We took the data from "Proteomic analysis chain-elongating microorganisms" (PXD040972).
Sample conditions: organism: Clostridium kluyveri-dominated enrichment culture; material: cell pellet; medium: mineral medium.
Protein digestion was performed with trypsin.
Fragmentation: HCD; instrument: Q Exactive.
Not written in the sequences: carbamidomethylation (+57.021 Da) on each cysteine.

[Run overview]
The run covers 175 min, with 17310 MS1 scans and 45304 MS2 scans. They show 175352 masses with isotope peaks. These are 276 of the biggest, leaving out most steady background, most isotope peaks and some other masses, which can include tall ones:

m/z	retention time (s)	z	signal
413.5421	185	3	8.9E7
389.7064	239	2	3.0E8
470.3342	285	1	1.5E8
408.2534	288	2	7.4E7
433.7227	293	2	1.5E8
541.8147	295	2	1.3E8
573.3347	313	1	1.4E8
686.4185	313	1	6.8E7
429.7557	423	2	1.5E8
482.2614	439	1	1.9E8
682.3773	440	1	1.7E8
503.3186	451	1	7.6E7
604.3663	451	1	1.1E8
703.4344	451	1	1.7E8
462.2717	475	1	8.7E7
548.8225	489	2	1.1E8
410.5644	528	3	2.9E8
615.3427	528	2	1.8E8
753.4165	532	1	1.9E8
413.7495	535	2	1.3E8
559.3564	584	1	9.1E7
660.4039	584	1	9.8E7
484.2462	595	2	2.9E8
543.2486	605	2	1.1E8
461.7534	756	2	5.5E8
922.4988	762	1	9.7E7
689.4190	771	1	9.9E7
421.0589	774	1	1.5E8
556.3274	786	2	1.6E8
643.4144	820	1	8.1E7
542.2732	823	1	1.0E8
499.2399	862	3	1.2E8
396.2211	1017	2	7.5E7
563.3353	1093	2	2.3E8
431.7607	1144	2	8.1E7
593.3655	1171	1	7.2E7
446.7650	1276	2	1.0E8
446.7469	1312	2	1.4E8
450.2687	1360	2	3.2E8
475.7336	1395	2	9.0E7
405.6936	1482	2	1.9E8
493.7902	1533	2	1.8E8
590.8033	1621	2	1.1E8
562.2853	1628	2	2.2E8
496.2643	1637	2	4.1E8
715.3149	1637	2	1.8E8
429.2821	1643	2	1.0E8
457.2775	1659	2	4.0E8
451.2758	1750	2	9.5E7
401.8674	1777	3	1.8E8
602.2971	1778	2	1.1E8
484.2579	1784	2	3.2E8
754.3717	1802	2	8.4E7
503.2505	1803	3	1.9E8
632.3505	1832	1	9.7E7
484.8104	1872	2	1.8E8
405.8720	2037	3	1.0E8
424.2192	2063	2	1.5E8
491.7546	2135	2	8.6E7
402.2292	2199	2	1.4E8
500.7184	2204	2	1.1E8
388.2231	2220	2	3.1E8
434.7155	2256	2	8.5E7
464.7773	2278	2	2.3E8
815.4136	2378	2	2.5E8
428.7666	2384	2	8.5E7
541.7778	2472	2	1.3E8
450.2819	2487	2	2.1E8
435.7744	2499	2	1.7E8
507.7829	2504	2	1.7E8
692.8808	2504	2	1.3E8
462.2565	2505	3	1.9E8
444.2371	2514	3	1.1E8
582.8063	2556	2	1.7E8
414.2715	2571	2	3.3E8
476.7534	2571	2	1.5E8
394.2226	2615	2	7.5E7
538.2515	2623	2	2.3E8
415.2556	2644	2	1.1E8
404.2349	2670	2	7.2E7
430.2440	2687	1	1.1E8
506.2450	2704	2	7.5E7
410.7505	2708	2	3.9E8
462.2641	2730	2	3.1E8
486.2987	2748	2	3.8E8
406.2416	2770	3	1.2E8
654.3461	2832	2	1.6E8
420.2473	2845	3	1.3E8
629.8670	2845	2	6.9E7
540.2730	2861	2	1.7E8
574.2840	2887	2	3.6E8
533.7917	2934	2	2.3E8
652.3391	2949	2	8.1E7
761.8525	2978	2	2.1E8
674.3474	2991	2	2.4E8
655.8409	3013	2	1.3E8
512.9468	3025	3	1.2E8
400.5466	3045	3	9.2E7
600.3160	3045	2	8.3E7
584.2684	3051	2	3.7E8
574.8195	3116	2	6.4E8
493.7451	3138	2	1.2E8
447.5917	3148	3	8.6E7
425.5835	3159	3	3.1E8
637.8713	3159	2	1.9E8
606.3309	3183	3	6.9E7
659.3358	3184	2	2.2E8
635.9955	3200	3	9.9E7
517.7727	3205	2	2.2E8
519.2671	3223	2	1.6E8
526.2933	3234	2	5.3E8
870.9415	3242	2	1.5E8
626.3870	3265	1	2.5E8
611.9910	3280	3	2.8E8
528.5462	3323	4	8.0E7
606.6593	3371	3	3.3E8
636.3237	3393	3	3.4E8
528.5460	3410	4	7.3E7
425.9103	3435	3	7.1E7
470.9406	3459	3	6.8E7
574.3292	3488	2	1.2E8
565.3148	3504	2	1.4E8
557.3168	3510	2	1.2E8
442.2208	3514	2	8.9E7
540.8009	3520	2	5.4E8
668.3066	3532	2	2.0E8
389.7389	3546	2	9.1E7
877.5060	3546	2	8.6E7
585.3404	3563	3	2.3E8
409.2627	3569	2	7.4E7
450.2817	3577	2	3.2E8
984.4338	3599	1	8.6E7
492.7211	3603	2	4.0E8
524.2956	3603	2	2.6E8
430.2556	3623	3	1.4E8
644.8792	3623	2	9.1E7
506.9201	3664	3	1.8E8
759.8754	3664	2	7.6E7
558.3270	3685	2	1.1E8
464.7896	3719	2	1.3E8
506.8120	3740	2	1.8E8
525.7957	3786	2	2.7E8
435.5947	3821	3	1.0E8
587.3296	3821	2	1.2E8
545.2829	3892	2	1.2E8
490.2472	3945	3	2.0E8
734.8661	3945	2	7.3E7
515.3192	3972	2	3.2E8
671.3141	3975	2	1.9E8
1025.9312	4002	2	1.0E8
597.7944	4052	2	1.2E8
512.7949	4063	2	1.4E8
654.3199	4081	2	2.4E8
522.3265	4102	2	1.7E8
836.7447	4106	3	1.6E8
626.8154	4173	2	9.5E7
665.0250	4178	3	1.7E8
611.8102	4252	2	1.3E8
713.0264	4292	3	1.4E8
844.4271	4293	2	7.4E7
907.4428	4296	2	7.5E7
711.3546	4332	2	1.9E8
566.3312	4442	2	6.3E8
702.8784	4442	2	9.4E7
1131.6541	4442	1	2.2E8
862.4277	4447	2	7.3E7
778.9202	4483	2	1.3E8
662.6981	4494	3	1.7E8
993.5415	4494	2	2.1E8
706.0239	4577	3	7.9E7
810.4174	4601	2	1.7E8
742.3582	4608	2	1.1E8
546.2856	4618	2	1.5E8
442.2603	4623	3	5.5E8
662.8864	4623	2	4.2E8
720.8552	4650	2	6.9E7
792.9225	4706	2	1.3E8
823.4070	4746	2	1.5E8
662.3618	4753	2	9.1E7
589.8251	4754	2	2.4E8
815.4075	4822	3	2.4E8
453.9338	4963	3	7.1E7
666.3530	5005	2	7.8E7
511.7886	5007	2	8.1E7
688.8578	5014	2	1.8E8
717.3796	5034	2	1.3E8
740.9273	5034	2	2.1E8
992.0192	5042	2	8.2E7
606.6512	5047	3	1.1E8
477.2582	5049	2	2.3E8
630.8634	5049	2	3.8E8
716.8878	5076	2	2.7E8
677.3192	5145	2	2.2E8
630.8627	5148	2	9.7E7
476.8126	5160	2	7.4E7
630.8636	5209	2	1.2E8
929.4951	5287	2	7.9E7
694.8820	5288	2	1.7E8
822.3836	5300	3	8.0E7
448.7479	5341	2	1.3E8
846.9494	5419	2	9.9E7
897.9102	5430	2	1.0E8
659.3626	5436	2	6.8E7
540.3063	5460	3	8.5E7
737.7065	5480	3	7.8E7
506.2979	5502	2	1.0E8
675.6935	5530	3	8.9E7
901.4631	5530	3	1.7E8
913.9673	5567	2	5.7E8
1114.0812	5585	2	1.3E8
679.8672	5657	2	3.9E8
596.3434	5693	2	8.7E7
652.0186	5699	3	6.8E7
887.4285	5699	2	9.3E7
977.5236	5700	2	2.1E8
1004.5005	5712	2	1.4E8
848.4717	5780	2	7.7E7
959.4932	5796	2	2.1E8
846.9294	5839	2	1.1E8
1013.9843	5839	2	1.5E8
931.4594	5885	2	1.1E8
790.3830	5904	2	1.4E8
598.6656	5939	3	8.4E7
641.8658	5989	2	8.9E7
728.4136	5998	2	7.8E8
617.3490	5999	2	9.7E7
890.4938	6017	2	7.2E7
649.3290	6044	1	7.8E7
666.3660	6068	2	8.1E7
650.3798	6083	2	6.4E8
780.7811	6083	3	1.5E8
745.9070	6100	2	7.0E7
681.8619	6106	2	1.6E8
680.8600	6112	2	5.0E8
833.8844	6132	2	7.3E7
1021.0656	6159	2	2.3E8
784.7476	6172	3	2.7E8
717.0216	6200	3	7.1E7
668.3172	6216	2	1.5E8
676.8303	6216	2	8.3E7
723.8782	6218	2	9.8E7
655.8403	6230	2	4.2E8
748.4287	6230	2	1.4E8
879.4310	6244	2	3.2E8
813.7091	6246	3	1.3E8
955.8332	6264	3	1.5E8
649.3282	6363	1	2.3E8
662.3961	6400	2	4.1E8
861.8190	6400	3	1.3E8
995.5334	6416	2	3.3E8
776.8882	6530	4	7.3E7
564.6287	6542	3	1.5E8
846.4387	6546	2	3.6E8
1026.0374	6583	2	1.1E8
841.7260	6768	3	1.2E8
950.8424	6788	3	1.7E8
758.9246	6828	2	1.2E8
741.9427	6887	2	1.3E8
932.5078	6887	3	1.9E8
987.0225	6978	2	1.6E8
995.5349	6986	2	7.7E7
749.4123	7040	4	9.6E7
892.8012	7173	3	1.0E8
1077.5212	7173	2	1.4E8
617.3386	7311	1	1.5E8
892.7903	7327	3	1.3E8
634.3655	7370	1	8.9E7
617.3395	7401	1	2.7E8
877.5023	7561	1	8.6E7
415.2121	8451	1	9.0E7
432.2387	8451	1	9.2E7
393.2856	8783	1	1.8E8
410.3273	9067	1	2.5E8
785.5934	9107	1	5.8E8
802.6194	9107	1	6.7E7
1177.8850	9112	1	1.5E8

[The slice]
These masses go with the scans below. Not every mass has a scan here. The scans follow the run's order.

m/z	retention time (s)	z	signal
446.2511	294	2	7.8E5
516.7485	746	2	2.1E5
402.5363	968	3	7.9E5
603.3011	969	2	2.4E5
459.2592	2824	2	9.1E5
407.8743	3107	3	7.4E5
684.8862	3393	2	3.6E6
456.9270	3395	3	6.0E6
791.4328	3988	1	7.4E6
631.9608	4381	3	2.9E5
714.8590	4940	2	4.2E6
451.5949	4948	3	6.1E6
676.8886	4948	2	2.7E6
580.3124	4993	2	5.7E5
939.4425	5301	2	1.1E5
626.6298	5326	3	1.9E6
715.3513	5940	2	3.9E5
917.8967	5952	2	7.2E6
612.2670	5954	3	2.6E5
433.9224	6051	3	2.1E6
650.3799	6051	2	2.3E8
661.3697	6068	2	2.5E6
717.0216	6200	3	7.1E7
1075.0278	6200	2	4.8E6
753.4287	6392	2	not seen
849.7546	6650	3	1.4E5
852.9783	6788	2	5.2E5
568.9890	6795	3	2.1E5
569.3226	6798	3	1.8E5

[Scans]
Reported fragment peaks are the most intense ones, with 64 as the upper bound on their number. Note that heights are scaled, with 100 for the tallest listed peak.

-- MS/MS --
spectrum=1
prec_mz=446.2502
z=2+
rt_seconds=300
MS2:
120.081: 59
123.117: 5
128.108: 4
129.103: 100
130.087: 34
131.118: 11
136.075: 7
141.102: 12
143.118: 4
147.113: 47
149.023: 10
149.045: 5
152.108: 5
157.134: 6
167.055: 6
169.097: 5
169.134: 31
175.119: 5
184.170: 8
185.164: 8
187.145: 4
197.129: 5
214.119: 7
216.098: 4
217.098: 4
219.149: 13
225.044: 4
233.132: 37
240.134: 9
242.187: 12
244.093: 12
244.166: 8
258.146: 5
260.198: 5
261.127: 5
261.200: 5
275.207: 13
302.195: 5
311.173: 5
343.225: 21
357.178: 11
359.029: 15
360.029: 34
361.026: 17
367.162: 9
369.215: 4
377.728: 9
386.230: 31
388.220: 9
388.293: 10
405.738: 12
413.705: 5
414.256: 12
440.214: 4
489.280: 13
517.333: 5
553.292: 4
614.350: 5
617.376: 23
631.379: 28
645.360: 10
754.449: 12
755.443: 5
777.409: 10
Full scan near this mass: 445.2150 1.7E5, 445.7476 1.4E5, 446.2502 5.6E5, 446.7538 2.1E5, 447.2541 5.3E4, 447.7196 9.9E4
Fragment annotation:
147.113  y1 +K
275.207  y2 +K
388.293  y3 +L
517.333  y4 +E
631.379  y5 +N
261.127  b2 +M(+15.99)I
129.103  y1-18
130.087  y1-17
614.350  y5-17
197.129  b2-64
311.173  b3-64
440.214  b4-64
233.132  a2
414.256  prec-64^2
357.178  int(INE)
Best match: M(+15.99)INELKK
Probability correct: 0.98

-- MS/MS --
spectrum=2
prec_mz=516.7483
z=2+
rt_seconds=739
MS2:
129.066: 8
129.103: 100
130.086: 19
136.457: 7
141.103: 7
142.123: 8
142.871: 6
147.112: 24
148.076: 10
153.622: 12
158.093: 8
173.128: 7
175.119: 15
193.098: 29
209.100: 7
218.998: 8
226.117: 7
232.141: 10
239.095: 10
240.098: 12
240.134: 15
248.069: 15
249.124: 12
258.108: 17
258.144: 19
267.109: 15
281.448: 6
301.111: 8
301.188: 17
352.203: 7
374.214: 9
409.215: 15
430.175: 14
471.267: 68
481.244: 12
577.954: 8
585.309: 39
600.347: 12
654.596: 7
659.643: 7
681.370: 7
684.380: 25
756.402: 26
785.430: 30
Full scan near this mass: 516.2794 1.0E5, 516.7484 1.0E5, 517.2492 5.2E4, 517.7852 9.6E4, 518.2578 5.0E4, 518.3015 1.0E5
Fragment annotation:
175.119  y1 +R
232.141  y2 +G
374.214  y4 +AA
471.267  y5 +P
585.309  y6 +N
684.380  y7 +V
785.430  y8 +T
248.069  b2 +SC
158.093  y1-17
430.175  b4-18
240.134  int(PAA)
Best match: SCTVNPAAGR
Probability correct: 0.99

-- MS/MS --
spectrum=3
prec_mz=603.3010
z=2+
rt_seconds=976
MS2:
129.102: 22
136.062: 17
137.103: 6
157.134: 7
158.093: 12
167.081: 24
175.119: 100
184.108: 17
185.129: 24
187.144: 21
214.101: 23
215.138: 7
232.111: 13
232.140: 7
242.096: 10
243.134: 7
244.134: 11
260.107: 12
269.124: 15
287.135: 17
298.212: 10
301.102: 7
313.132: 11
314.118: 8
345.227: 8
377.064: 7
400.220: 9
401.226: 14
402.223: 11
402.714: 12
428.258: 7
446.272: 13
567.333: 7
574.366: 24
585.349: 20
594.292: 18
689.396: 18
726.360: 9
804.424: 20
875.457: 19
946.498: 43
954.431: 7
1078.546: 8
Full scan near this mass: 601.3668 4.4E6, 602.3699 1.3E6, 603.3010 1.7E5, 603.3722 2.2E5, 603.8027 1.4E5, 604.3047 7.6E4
Fragment annotation:
175.119  y1 +R
232.140  y2 +G
345.227  y3 +L
446.272  y4 +T
574.366  y5 +K
689.396  y6 +N(+0.98)
804.424  y7 +D
402.714  y7^2
875.457  y8 +A
946.498  y9 +A
260.107  b2 +QM
158.093  y1-17
428.258  y4-18
242.096  b2-18
313.132  b3-18
314.118  b3-17
232.111  a2
594.292  prec-18^2
187.144  int(TL-28)
215.138  int(TL)
Best match: QMAADN(+0.98)KTLGR
Probability correct: 0.99

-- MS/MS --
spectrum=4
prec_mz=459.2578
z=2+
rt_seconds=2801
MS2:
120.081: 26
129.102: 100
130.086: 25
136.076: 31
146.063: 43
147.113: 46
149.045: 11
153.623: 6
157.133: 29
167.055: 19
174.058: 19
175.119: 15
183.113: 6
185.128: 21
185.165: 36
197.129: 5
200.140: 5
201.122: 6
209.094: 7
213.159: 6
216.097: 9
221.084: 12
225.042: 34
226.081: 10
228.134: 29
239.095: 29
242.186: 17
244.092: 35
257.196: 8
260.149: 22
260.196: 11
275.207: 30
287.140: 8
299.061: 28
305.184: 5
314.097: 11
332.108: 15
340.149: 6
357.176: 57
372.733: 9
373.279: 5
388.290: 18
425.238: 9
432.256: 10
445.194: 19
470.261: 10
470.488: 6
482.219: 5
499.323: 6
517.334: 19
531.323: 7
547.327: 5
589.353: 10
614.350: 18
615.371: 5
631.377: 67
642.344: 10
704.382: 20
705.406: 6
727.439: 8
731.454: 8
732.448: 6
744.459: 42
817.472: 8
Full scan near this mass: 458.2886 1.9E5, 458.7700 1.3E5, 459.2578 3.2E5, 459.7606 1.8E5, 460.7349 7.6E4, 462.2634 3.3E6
Relative to scan 1, the neutral mass is about 26.02 Da heavier. The peaks in common include that scan's y1, y2, y3, y4 and y5. Moved by the same mass: scan 1's b2 to 287.140.
Fragment annotation:
147.113  y1 +K
275.207  y2 +K
388.290  y3 +L
517.334  y4 +E
631.377  y5 +N
744.459  y6 +I
372.733  y6^2
174.058  b1 +(+42.01)-M
287.140  b2 +I
129.102  y1-18
130.086  y1-17
257.196  y2-18
499.323  y4-18
614.350  y5-17
727.439  y6-17
146.063  a1
357.176  int(INE)
470.261  int(INEL)
Best match: (+42.01)-MINELKK
Probability correct: 0.98

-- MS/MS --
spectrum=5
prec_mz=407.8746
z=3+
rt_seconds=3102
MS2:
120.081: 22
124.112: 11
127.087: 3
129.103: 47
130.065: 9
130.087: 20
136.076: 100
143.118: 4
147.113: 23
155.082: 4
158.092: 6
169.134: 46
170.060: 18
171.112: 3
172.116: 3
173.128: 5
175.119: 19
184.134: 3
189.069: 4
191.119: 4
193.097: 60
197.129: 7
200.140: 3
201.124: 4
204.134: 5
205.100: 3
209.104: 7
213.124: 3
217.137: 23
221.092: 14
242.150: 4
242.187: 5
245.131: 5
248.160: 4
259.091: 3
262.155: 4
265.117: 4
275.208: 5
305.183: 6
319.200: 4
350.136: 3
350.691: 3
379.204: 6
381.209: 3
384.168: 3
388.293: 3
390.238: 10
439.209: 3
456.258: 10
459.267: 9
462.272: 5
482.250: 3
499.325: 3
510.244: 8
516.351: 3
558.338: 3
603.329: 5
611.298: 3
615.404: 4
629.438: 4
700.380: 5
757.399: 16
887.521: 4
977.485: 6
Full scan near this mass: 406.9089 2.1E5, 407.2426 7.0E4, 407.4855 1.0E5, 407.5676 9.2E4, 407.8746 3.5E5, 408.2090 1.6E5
Fragment annotation:
147.113  y1 +K
248.160  y2 +T
319.200  y3 +A
456.258  y4 +H
603.329  y5 +F
700.380  y6 +P
350.691  y6^2
757.399  y7 +G
379.204  y7^2
977.485  y9 +GY
245.131  b2 +IM
129.103  y1-18
130.087  y1-17
217.137  a2
439.209  int(GPFH)
120.081  imm F
136.076  imm Y
Best match: IMGYGPFHATK
Probability correct: 0.99

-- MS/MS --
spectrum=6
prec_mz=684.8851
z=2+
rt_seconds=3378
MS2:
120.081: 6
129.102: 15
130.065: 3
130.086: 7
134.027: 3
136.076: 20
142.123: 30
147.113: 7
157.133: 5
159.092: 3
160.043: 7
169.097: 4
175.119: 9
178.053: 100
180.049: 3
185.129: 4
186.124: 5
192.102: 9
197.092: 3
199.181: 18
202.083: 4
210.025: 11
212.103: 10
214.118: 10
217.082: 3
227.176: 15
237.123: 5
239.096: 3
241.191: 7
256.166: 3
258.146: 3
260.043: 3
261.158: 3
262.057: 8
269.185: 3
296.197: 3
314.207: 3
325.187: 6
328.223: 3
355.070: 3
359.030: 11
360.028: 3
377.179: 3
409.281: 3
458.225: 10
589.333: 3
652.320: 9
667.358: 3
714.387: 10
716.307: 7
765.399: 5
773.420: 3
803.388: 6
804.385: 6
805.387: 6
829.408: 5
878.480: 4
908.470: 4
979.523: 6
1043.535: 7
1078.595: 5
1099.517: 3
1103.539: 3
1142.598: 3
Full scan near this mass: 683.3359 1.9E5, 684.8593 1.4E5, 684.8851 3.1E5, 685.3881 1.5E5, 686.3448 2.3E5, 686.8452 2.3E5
Fragment annotation:
175.119  y1 +R
716.307  y5
829.408  y6 +L
1043.535  y8 +TL
1142.598  y9 +V
227.176  b2 +IL
652.320  y5-64
765.399  y6-64
878.480  y7-64
1078.595  y9-64
409.281  b4-18
199.181  a2
Best match: ILVTLLHEM(+15.99)QR
Probability correct: 0.90

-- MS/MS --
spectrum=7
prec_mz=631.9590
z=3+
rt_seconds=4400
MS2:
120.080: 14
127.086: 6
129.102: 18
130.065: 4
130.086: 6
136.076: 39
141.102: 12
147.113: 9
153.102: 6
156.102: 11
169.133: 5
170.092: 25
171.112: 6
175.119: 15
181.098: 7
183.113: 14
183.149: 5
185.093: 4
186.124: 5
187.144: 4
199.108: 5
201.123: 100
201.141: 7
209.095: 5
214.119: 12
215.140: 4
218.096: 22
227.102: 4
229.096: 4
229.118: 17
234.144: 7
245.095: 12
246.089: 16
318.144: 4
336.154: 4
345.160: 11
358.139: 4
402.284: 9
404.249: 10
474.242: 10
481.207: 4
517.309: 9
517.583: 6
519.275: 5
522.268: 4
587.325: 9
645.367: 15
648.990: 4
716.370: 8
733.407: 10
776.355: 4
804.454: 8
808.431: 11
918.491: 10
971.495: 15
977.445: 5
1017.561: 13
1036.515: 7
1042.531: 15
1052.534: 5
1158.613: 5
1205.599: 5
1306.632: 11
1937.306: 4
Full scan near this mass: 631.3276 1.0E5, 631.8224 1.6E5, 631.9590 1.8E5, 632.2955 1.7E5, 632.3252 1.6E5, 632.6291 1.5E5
Fragment annotation:
175.119  y1 +R
402.284  y3 +VK
517.309  y4 +D
645.367  y5 +Q
808.431  y6 +Y
971.495  y7 +Y
1042.531  y8 +A
1205.599  y9 +Y
1306.632  y10 +T
517.583  y12^3 +PM(+15.99)
229.118  b2 +DI
201.123  a2
318.144  int(TYA-18)
336.154  int(TYA)
136.076  imm Y
Best match: DIDPM(+15.99)TYAYYQDVKR
Probability correct: 0.99
Likely interfering peptide: NMVNATIDGLSK, charge 2, m/z 631.82; its peaks: y1 147.113, y2 234.144, b2 246.089, b3 345.160, y4 404.249, y5 519.275, y7 733.407, y9 918.491, y10 1017.561

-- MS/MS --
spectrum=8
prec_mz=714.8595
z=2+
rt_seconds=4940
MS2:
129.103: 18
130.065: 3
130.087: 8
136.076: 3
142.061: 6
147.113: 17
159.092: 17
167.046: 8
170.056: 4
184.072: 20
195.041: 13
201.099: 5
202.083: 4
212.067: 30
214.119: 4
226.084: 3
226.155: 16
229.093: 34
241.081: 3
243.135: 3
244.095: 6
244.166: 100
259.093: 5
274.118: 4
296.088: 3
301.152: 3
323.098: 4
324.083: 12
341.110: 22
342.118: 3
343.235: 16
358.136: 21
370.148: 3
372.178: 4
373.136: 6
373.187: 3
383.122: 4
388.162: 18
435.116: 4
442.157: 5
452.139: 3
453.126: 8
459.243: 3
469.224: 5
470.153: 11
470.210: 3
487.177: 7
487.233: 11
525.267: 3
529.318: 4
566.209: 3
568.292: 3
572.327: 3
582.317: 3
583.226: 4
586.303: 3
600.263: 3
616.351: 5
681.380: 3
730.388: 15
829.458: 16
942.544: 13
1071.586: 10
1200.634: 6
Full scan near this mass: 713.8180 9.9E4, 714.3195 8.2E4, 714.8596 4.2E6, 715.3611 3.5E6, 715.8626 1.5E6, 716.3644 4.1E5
Fragment annotation:
147.113  y1 +K
244.166  y2 +P
343.235  y3 +V
529.318  y4 +W
616.351  y5 +S
730.388  y6 +N
829.458  y7 +V
942.544  y8 +L
1071.586  y9 +E
1200.634  y10 +E
229.093  b2 +NN
358.136  b3 +E
487.177  b4 +E
600.263  b5 +L
129.103  y1-18
130.087  y1-17
226.155  y2-18
212.067  b2-17
341.110  b3-17
470.153  b4-17
201.099  a2
184.072  int(NS-18)
202.083  int(NS)
214.119  int(VN)
226.084  int(NE-18)
241.081  int(EE-18)
243.135  int(EL)
244.095  int(NE)
259.093  int(EE)
274.118  int(SW)
301.152  int(VNS)
372.178  int(EEL)
373.136  int(NEE)
373.187  int(SWV)
388.162  int(NSW)
487.233  int(VNSW)
159.092  imm W
Best match: NNEELVNSWVPK
Probability correct: 0.99

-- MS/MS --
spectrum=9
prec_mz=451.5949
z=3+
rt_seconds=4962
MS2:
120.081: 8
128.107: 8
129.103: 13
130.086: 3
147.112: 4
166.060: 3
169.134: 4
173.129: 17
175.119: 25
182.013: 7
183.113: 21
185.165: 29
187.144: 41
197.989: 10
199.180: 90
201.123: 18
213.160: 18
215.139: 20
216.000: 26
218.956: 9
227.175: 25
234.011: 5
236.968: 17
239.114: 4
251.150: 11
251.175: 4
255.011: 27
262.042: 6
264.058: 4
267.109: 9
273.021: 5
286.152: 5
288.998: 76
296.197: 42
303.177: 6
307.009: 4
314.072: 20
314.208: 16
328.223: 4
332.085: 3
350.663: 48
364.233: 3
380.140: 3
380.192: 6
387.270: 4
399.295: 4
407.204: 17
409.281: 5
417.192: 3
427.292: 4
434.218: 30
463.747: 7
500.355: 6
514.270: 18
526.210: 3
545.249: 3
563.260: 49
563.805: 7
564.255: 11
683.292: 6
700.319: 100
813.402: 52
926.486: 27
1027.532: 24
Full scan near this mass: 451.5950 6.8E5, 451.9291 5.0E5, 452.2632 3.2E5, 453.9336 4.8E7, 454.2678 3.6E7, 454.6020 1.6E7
Compared with scan 6, this peptide measures about 15.99 Da lighter. Shared peaks include scan 6's b2 and y1. Shifted by that mass: scan 6's y5 to 700.319, y6 to 813.402, y8 to 1027.532.
Fragment annotation:
175.119  y1 +R
303.177  y2 +Q
434.218  y3 +M
563.260  y4 +E
700.319  y5 +H
350.663  y5^2
813.402  y6 +L
407.204  y6^2
926.486  y7 +L
463.747  y7^2
1027.532  y8 +T
514.270  y8^2
563.805  y9^2 +V
227.175  b2 +IL
427.292  b4 +VT
286.152  y2-17
417.192  y3-17
545.249  y4-18
683.292  y5-17
409.281  b4-18
199.180  a2
399.295  a4
173.129  int(VT-28)
183.113  int(VT-18)
185.165  int(LV-28)
187.144  int(TL-28)
201.123  int(VT)
213.160  int(LV)
215.139  int(TL)
239.114  int(HE-28)
251.150  int(LH)
267.109  int(HE)
296.197  int(LVT-18)
314.208  int(LVT)
328.223  int(TLL)
364.233  int(LLH)
380.192  int(LHE)
526.210  int(HEMQ)
Best match: ILVTLLHEMQR
Probability correct: 0.99

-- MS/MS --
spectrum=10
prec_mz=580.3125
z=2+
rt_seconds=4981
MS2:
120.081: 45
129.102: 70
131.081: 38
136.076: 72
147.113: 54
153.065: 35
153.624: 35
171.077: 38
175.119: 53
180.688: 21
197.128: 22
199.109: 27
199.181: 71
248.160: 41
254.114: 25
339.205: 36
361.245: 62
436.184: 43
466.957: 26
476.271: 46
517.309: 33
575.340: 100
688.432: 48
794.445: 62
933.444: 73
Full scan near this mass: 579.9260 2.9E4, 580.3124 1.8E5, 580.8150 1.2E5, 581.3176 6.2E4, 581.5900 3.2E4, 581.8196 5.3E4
Fragment annotation:
147.113  y1 +K
248.160  y2 +T
361.245  y3 +L
476.271  y4 +D
575.340  y5 +V
129.102  y1-18
Best match: (-17.03)-QTASTIVDLTK
Probability correct: 0.99

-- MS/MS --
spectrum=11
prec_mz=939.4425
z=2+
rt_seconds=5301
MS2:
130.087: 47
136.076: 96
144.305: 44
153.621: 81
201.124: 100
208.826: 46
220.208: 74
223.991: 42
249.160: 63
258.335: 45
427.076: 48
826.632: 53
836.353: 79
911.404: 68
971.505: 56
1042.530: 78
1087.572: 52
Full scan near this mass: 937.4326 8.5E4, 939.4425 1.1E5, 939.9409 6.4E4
Fragment annotation:
971.505  y7
1042.530  y8 +A
836.353  b7
201.124  a2
136.076  imm Y
Best match: DIDPMTYAYYQDVKR
Probability correct: 0.60

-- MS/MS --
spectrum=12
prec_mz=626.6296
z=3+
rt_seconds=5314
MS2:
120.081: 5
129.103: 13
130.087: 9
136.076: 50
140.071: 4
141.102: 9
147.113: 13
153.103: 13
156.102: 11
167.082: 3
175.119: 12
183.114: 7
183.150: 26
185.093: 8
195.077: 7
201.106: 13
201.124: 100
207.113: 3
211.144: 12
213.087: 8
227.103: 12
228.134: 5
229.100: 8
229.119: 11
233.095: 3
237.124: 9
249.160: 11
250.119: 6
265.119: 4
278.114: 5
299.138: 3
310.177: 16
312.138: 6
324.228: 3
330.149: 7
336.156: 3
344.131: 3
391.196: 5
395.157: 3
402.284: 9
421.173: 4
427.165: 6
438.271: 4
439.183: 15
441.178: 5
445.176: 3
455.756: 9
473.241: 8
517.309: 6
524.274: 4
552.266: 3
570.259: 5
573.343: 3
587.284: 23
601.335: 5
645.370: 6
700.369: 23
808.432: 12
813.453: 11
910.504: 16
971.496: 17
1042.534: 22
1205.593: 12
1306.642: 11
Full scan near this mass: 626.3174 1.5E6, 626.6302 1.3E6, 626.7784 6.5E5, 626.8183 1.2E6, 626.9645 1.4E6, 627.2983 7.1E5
Relative to scan 7, the neutral mass is about 15.99 Da lighter. The peaks in common include that scan's y3, y4, y5, y6, y7, y8, y9 and y10.
Fragment annotation:
175.119  y1 +R
402.284  y3 +VK
517.309  y4 +D
645.370  y5 +Q
808.432  y6 +Y
971.496  y7 +Y
1042.534  y8 +A
1205.593  y9 +Y
1306.642  y10 +T
229.119  b2 +DI
201.124  a2
312.138  int(PMT-18)
330.149  int(PMT)
336.156  int(TYA)
344.131  int(DPM)
445.176  int(DPMT)
136.076  imm Y
Best match: DIDPMTYAYYQDVKR
Probability correct: 0.99

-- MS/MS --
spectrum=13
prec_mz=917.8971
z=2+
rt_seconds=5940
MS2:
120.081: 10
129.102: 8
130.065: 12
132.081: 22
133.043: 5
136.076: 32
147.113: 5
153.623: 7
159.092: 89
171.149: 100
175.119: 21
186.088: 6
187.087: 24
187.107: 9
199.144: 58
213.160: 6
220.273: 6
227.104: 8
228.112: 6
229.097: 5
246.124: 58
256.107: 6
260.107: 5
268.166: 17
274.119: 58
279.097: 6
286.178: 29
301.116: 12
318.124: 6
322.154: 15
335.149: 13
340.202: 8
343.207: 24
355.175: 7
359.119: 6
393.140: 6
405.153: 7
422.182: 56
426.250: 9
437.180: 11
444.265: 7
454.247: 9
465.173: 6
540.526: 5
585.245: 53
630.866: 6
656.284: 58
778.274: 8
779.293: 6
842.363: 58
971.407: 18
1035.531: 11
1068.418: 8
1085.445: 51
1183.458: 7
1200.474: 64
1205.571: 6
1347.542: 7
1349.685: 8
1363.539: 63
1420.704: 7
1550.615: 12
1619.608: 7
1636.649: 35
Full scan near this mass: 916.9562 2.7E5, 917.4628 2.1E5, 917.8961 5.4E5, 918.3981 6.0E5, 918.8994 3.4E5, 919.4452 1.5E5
Fragment annotation:
175.119  y1 +R
335.149  y2 +C
422.182  y3 +S
585.245  y4 +Y
656.284  y5 +A
842.363  y6 +W
971.407  y7 +E
1085.445  y8 +N
1200.474  y9 +D
1363.539  y10 +Y
1636.649  y12 +SW
199.144  b2 +VV
286.178  b3 +S
318.124  y2-17
405.153  y3-17
1068.418  y8-17
1183.458  y9-17
268.166  b3-18
454.247  b4-18
171.149  a2
187.107  int(VS)
246.124  int(SW-28)
256.107  int(SW-18)
274.119  int(SW)
279.097  int(YD)
359.119  int(DNE)
393.140  int(YDN)
437.180  int(SWY)
133.043  imm C(cam)
136.076  imm Y
159.092  imm W
Best match: VVSWYDNEWAYSCR
Probability correct: 0.99

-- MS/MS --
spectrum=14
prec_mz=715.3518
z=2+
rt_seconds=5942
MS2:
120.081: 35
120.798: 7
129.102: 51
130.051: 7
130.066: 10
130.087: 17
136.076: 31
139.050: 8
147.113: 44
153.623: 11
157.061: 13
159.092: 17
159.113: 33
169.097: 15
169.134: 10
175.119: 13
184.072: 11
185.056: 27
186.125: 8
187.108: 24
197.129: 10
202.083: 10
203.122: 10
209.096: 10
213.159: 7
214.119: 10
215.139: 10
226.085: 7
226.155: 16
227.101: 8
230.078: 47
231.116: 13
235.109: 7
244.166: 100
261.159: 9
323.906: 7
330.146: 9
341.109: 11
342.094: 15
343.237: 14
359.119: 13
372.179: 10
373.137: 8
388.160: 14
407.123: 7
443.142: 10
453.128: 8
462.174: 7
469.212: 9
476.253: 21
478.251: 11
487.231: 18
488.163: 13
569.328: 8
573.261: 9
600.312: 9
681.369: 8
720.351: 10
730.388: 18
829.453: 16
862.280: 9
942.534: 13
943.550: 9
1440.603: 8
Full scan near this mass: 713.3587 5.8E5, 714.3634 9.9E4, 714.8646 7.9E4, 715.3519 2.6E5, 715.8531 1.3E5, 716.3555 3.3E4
Against scan 8, the neutral mass is about 0.98 Da heavier. Recurring here: scan 8's y1, y2, y3, y6, y7 and y8. Moved by the same mass: scan 8's b2 to 230.078, b3 to 359.119, b4 to 488.163.
Fragment annotation:
147.113  y1 +K
244.166  y2 +P
343.237  y3 +V
730.388  y6 +NSW
829.453  y7 +V
942.534  y8 +L
230.078  b2 +NN(+0.98)
359.119  b3 +E
488.163  b4 +E
129.102  y1-18
130.087  y1-17
226.155  y2-18
341.109  b3-18
342.094  b3-17
202.083  a2
372.179  int(EEL)
388.160  int(NSW)
487.231  int(VNSW)
159.092  imm W
Best match: NN(+0.98)EELVNSWVPK
Probability correct: 0.60
Other candidates: N(+0.98)NEELVNSWVPK (0.40)

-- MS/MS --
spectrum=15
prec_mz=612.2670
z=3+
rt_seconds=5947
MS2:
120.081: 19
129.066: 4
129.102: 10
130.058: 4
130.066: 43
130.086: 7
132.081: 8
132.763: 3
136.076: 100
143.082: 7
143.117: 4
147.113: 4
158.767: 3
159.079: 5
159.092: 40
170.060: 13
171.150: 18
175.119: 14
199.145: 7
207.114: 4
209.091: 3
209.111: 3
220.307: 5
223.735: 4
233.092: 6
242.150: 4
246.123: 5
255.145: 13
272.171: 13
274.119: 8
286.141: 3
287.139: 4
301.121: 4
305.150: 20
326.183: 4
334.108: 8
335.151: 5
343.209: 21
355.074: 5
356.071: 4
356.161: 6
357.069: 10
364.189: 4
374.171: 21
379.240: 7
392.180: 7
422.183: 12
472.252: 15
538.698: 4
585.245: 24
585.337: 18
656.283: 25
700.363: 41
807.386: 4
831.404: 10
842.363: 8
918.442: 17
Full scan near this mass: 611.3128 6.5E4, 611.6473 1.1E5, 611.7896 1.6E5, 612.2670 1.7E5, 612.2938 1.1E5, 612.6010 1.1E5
Same neutral mass as scan 13, at another charge and at about the same time. The peaks in common include scan 13's b2, y1, y2, y3, y4, y5 and y6.
Fragment annotation:
175.119  y1 +R
335.151  y2 +C
422.183  y3 +S
585.245  y4 +Y
656.283  y5 +A
842.363  y6 +W
199.145  b2 +VV
472.252  b4 +SW
171.150  a2
136.076  imm Y
159.092  imm W
Best match: VVSWYDNEWAYSCR
Probability correct: 0.99

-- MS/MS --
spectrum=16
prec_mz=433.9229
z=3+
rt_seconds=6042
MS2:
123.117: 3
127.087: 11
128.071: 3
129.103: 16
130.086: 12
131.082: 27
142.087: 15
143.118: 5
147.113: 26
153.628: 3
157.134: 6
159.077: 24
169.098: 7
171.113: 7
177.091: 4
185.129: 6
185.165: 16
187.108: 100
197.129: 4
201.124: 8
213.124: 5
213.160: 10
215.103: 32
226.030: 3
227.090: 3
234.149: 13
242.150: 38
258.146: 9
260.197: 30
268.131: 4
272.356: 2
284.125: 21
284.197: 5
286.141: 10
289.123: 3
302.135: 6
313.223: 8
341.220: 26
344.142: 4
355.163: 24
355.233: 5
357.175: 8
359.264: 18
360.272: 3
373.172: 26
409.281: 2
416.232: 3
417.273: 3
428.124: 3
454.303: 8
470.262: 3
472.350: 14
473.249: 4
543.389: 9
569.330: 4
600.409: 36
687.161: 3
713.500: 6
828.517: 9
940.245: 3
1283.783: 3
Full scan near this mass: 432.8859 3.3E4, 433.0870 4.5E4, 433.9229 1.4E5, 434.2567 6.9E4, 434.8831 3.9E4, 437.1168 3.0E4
Fragment annotation:
147.113  y1 +K
260.197  y2 +I
359.264  y3 +V
472.350  y4 +I
543.389  y5 +A
600.409  y6 +G
713.500  y7 +L
828.517  y8 +D
215.103  b2 +DV
302.135  b3 +S
373.172  b4 +A
129.103  y1-18
130.086  y1-17
284.125  b3-18
355.163  b4-18
187.108  a2
131.082  int(SA-28)
143.118  int(AV-28)
157.134  int(AI-28)
159.077  int(SA)
171.113  int(AV)
185.129  int(AI)
185.165  int(IV-28)
213.160  int(IV)
242.150  int(LGA)
258.146  int(VSA)
284.197  int(AIV)
286.141  int(AVD)
341.220  int(GAIV)
355.233  int(LGAI)
357.175  int(DLGA)
Best match: DVSAVDLGAIVIK
Probability correct: 0.99

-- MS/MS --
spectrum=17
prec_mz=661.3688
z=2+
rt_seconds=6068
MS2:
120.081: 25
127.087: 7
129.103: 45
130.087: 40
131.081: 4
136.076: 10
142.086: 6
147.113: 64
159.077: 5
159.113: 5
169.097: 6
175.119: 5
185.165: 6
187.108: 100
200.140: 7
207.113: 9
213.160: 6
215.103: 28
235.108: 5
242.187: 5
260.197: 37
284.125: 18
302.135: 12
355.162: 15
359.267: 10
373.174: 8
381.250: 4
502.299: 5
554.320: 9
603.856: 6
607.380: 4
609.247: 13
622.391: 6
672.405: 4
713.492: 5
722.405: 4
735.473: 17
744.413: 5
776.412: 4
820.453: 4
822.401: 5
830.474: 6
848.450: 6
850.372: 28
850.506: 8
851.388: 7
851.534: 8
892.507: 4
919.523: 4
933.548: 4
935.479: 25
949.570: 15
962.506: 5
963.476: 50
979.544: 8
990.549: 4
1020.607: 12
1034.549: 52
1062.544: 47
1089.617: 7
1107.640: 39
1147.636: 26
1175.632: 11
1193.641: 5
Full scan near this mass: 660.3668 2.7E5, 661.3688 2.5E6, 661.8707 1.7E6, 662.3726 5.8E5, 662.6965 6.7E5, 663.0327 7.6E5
Relative to scan 16, this peptide measures about 21.98 Da heavier. The peaks in common include scan 16's b2, b3, b4, y1, y2, y3 and y7. Moved by the same mass: that scan's y8 to 850.506.
Fragment annotation:
147.113  y1 +K
260.197  y2 +I
359.267  y3 +V
713.492  y7
850.506  y8 +D(+21.98)
949.570  y9 +V
1020.607  y10 +A
1107.640  y11 +S
554.320  y11^2
603.856  y12^2 +V
215.103  b2 +DV
302.135  b3 +S
373.174  b4 +A
609.247  b6 +VD(+21.98)
963.476  b10
1062.544  b11 +V
1175.632  b12 +I
129.103  y1-18
130.087  y1-17
242.187  y2-18
502.299  y10-17^2
284.125  b3-18
355.162  b4-18
187.108  a2
935.479  a10
1034.549  a11
1147.636  a12
131.081  int(SA-28)
159.077  int(SA)
185.165  int(IV-28)
213.160  int(IV)
Best match: DVSAVDLGAIVIK with a sodium ion in place of a proton (+21.982 Da); the site is not settled
Probability correct: 0.90

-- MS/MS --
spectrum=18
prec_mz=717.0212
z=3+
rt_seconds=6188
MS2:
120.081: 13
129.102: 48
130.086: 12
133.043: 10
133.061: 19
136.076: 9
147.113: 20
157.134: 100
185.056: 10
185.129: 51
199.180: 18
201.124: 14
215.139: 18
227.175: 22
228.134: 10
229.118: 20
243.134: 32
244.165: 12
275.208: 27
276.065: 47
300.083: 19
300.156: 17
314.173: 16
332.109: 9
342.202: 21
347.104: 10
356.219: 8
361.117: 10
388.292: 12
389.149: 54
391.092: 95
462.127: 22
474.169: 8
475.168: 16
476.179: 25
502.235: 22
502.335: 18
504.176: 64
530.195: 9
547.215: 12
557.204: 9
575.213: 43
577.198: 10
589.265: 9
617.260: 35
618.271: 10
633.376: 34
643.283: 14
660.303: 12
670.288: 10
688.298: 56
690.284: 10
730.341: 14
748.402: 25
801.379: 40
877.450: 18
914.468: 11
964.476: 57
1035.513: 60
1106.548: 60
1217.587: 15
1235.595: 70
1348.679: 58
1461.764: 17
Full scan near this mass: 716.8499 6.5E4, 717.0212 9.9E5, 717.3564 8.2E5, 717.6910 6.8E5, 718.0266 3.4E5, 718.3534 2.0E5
Fragment annotation:
147.113  y1 +K
275.208  y2 +K
388.292  y3 +I
502.335  y4 +N
633.376  y5 +M
748.402  y6 +D
877.450  y7 +E
964.476  y8 +S
1035.513  y9 +A
1106.548  y10 +A
1235.595  y11 +E
1348.679  y12 +I
1461.764  y13 +I
185.129  b2 +LA
300.156  b3 +D
575.213  b5 +CD
688.298  b6 +L
801.379  b7 +I
914.468  b8 +I
129.102  y1-18
130.086  y1-17
1217.587  y11-18
557.204  b5-18
670.288  b6-18
157.134  a2
547.215  a5
660.303  a6
199.180  int(LI-28)
201.124  int(DL-28)
215.139  int(IE-28)
227.175  int(LI)
228.134  int(NI)
229.118  int(DL)
243.134  int(IE)
276.065  int(DC)
314.173  int(IEA)
332.109  int(SED)
342.202  int(DLI)
347.104  int(ADC)
356.219  int(IIE)
361.117  int(DMN)
389.149  int(CDL)
391.092  int(DCD)
462.127  int(ADCD)
502.235  int(CDLI)
504.176  int(DCDL)
133.043  imm C(cam)
Best match: LADCDLIIEAASEDMNIKK
Probability correct: 0.99

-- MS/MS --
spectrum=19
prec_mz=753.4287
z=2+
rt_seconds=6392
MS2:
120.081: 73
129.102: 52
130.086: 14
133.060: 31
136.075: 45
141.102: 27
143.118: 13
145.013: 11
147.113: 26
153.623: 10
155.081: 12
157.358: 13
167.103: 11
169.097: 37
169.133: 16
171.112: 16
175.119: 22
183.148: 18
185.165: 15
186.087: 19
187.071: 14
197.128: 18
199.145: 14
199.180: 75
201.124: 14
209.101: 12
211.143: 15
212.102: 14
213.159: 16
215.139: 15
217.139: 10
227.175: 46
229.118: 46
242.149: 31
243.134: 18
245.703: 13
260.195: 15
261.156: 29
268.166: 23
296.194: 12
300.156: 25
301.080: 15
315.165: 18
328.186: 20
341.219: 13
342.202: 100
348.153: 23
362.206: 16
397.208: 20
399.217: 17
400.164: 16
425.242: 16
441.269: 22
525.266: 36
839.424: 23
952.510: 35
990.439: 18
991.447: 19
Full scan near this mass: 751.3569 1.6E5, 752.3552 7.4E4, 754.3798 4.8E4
Fragment annotation:
147.113  y1 +K
261.156  y2 +N
362.206  y3 +T
525.266  y4 +Y
839.424  y7 +NSI
952.510  y8 +I
227.175  b2 +LL
342.202  b3 +D
129.102  y1-18
130.086  y1-17
199.180  a2
315.165  int(INS)
328.186  int(DLV)
441.269  int(LDLV)
136.075  imm Y
Best match: LLDLVINSIYTNK
Probability correct: 0.99

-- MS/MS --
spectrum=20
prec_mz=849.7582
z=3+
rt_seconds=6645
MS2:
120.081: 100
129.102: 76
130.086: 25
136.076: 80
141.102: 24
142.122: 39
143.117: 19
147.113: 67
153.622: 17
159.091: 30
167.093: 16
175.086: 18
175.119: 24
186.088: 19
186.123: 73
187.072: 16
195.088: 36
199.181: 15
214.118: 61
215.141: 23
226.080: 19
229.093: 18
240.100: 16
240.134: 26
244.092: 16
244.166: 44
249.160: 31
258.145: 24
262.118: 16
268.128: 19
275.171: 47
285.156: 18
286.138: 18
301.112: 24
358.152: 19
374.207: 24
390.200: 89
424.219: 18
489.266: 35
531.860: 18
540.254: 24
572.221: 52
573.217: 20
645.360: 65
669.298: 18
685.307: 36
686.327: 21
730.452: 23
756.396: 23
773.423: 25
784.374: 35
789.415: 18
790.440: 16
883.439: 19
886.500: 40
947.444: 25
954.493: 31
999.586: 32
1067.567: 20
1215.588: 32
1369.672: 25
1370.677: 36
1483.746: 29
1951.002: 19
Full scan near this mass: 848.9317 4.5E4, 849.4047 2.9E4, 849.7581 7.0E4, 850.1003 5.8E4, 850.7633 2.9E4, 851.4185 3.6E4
Fragment annotation:
147.113  y1 +K
275.171  y3 +GA
390.200  y4 +N(+0.98)
489.266  y5 +V
645.360  y7 +GV
773.423  y8 +Q
886.500  y9 +I
999.586  y10 +I
195.088  b2 +GH
358.152  b3 +Y
686.327  b7
947.444  b9 +FN
129.102  y1-18
130.086  y1-17
258.145  y3-17
756.396  y8-17
540.254  b5-18
167.093  a2
244.092  int(N(+0.98)GA)
285.156  int(QGV)
120.081  imm F
136.076  imm Y
Best match: GHYSIGAFNINNMEIIQGVVN(+0.98)GAK
Probability correct: 0.99

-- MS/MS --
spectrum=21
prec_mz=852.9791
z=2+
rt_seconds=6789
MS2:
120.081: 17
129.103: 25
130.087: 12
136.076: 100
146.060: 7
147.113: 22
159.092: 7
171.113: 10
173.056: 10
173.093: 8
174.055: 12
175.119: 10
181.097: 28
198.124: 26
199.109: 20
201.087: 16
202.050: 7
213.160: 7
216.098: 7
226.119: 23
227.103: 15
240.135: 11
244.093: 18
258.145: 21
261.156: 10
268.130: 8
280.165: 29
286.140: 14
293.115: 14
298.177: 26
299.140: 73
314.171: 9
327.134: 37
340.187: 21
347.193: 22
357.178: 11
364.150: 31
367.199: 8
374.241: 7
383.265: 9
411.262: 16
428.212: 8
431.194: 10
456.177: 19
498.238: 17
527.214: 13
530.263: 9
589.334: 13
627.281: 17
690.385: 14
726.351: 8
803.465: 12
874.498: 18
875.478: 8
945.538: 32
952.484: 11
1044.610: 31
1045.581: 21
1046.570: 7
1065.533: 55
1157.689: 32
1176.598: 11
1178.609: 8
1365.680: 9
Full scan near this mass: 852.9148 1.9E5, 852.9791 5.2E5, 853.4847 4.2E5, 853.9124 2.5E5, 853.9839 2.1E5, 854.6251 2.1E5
Fragment annotation:
147.113  y1 +K
261.156  y2 +N
374.241  y3 +I
589.334  y5 +SQ
690.385  y6 +T
803.465  y7 +I
874.498  y8 +A
945.538  y9 +A
1044.610  y10 +V
1157.689  y11 +I
129.103  y1-18
130.087  y1-17
431.194  b4-18
530.263  b5-18
268.130  int(SPT-18)
280.165  int(PTV-18)
286.140  int(SPT)
298.177  int(PTV)
383.265  int(VIVA)
411.262  int(PTVI)
136.076  imm Y
Best match: YSPTVIVAAITSQINK
Probability correct: 0.99

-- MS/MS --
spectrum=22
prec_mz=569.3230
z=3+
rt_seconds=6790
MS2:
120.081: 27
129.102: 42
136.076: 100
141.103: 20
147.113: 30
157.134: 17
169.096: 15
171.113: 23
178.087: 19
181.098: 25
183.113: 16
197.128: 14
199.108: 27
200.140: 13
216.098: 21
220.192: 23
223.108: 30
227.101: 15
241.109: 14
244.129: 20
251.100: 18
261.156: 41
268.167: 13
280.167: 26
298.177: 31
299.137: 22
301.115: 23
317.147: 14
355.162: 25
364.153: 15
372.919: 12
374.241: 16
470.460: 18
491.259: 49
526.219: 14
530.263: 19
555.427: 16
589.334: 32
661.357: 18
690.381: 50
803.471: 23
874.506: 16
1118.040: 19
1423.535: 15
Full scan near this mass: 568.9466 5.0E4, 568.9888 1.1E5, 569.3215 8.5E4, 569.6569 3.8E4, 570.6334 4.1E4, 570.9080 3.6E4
Fragment annotation:
147.113  y1 +K
261.156  y2 +N
374.241  y3 +I
589.334  y5 +SQ
690.381  y6 +T
803.471  y7 +I
874.506  y8 +A
251.100  b2 +YS
661.357  b6
129.102  y1-18
244.129  y2-17
530.263  b5-18
223.108  a2
280.167  int(PTV-18)
298.177  int(PTV)
299.137  int(TSQ-18)
317.147  int(TSQ)
136.076  imm Y
Best match: YSPTVIVAAITSQINK at M+1
Probability correct: 0.99

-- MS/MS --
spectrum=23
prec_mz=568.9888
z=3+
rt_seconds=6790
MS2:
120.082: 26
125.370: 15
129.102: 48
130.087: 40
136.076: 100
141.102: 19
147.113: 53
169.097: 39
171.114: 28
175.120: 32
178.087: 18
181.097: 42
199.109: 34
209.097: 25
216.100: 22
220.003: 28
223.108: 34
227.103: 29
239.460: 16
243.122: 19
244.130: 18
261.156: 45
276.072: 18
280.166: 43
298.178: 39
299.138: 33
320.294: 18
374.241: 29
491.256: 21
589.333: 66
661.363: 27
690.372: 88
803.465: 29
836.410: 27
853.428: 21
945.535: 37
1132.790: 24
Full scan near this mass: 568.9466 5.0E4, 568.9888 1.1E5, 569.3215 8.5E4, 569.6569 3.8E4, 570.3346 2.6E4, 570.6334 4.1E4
The same neutral mass as scan 21, at another charge and at about the same time. Shared peaks include that scan's y1, y2, y3, y5, y6, y7 and y9.
Fragment annotation:
147.113  y1 +K
261.156  y2 +N
374.241  y3 +I
589.333  y5 +SQ
690.372  y6 +T
803.465  y7 +I
945.535  y9 +AA
661.363  b6
129.102  y1-18
130.087  y1-17
244.130  y2-17
223.108  a2
171.114  int(VA)
181.097  int(PT-18)
199.109  int(PT)
216.100  int(SQ)
280.166  int(PTV-18)
298.178  int(PTV)
136.076  imm Y
Best match: YSPTVIVAAITSQINK
Probability correct: 0.99

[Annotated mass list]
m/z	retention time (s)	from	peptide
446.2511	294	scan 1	M(+15.99)INELKK
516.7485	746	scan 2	SCTVNPAAGR
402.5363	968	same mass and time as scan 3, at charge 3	QMAADN(+0.98)KTLGR
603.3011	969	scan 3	QMAADN(+0.98)KTLGR
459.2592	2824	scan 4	(+42.01)-MINELKK
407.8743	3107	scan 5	IMGYGPFHATK
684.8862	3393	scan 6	ILVTLLHEM(+15.99)QR
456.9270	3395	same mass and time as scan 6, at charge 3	ILVTLLHEM(+15.99)QR
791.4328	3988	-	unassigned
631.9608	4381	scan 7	DIDPM(+15.99)TYAYYQDVKR
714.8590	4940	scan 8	NNEELVNSWVPK
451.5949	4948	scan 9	ILVTLLHEMQR
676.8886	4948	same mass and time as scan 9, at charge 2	ILVTLLHEMQR
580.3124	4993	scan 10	(-17.03)-QTASTIVDLTK
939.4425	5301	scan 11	DIDPMTYAYYQDVKR (uncertain)
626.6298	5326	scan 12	DIDPMTYAYYQDVKR
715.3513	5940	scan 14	NN(+0.98)EELVNSWVPK (site uncertain)
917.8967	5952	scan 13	VVSWYDNEWAYSCR
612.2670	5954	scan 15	VVSWYDNEWAYSCR
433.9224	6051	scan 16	DVSAVDLGAIVIK
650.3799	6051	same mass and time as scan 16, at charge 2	DVSAVDLGAIVIK
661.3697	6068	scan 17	DVSAVDLGAIVIK with a sodium ion in place of a proton (+21.982 Da); the site is not settled
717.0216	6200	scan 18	LADCDLIIEAASEDMNIKK
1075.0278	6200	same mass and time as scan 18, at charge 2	LADCDLIIEAASEDMNIKK
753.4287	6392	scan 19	LLDLVINSIYTNK
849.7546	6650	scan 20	GHYSIGAFNINNMEIIQGVVN(+0.98)GAK
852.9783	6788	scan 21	YSPTVIVAAITSQINK
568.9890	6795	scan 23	YSPTVIVAAITSQINK
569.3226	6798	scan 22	YSPTVIVAAITSQINK at M+1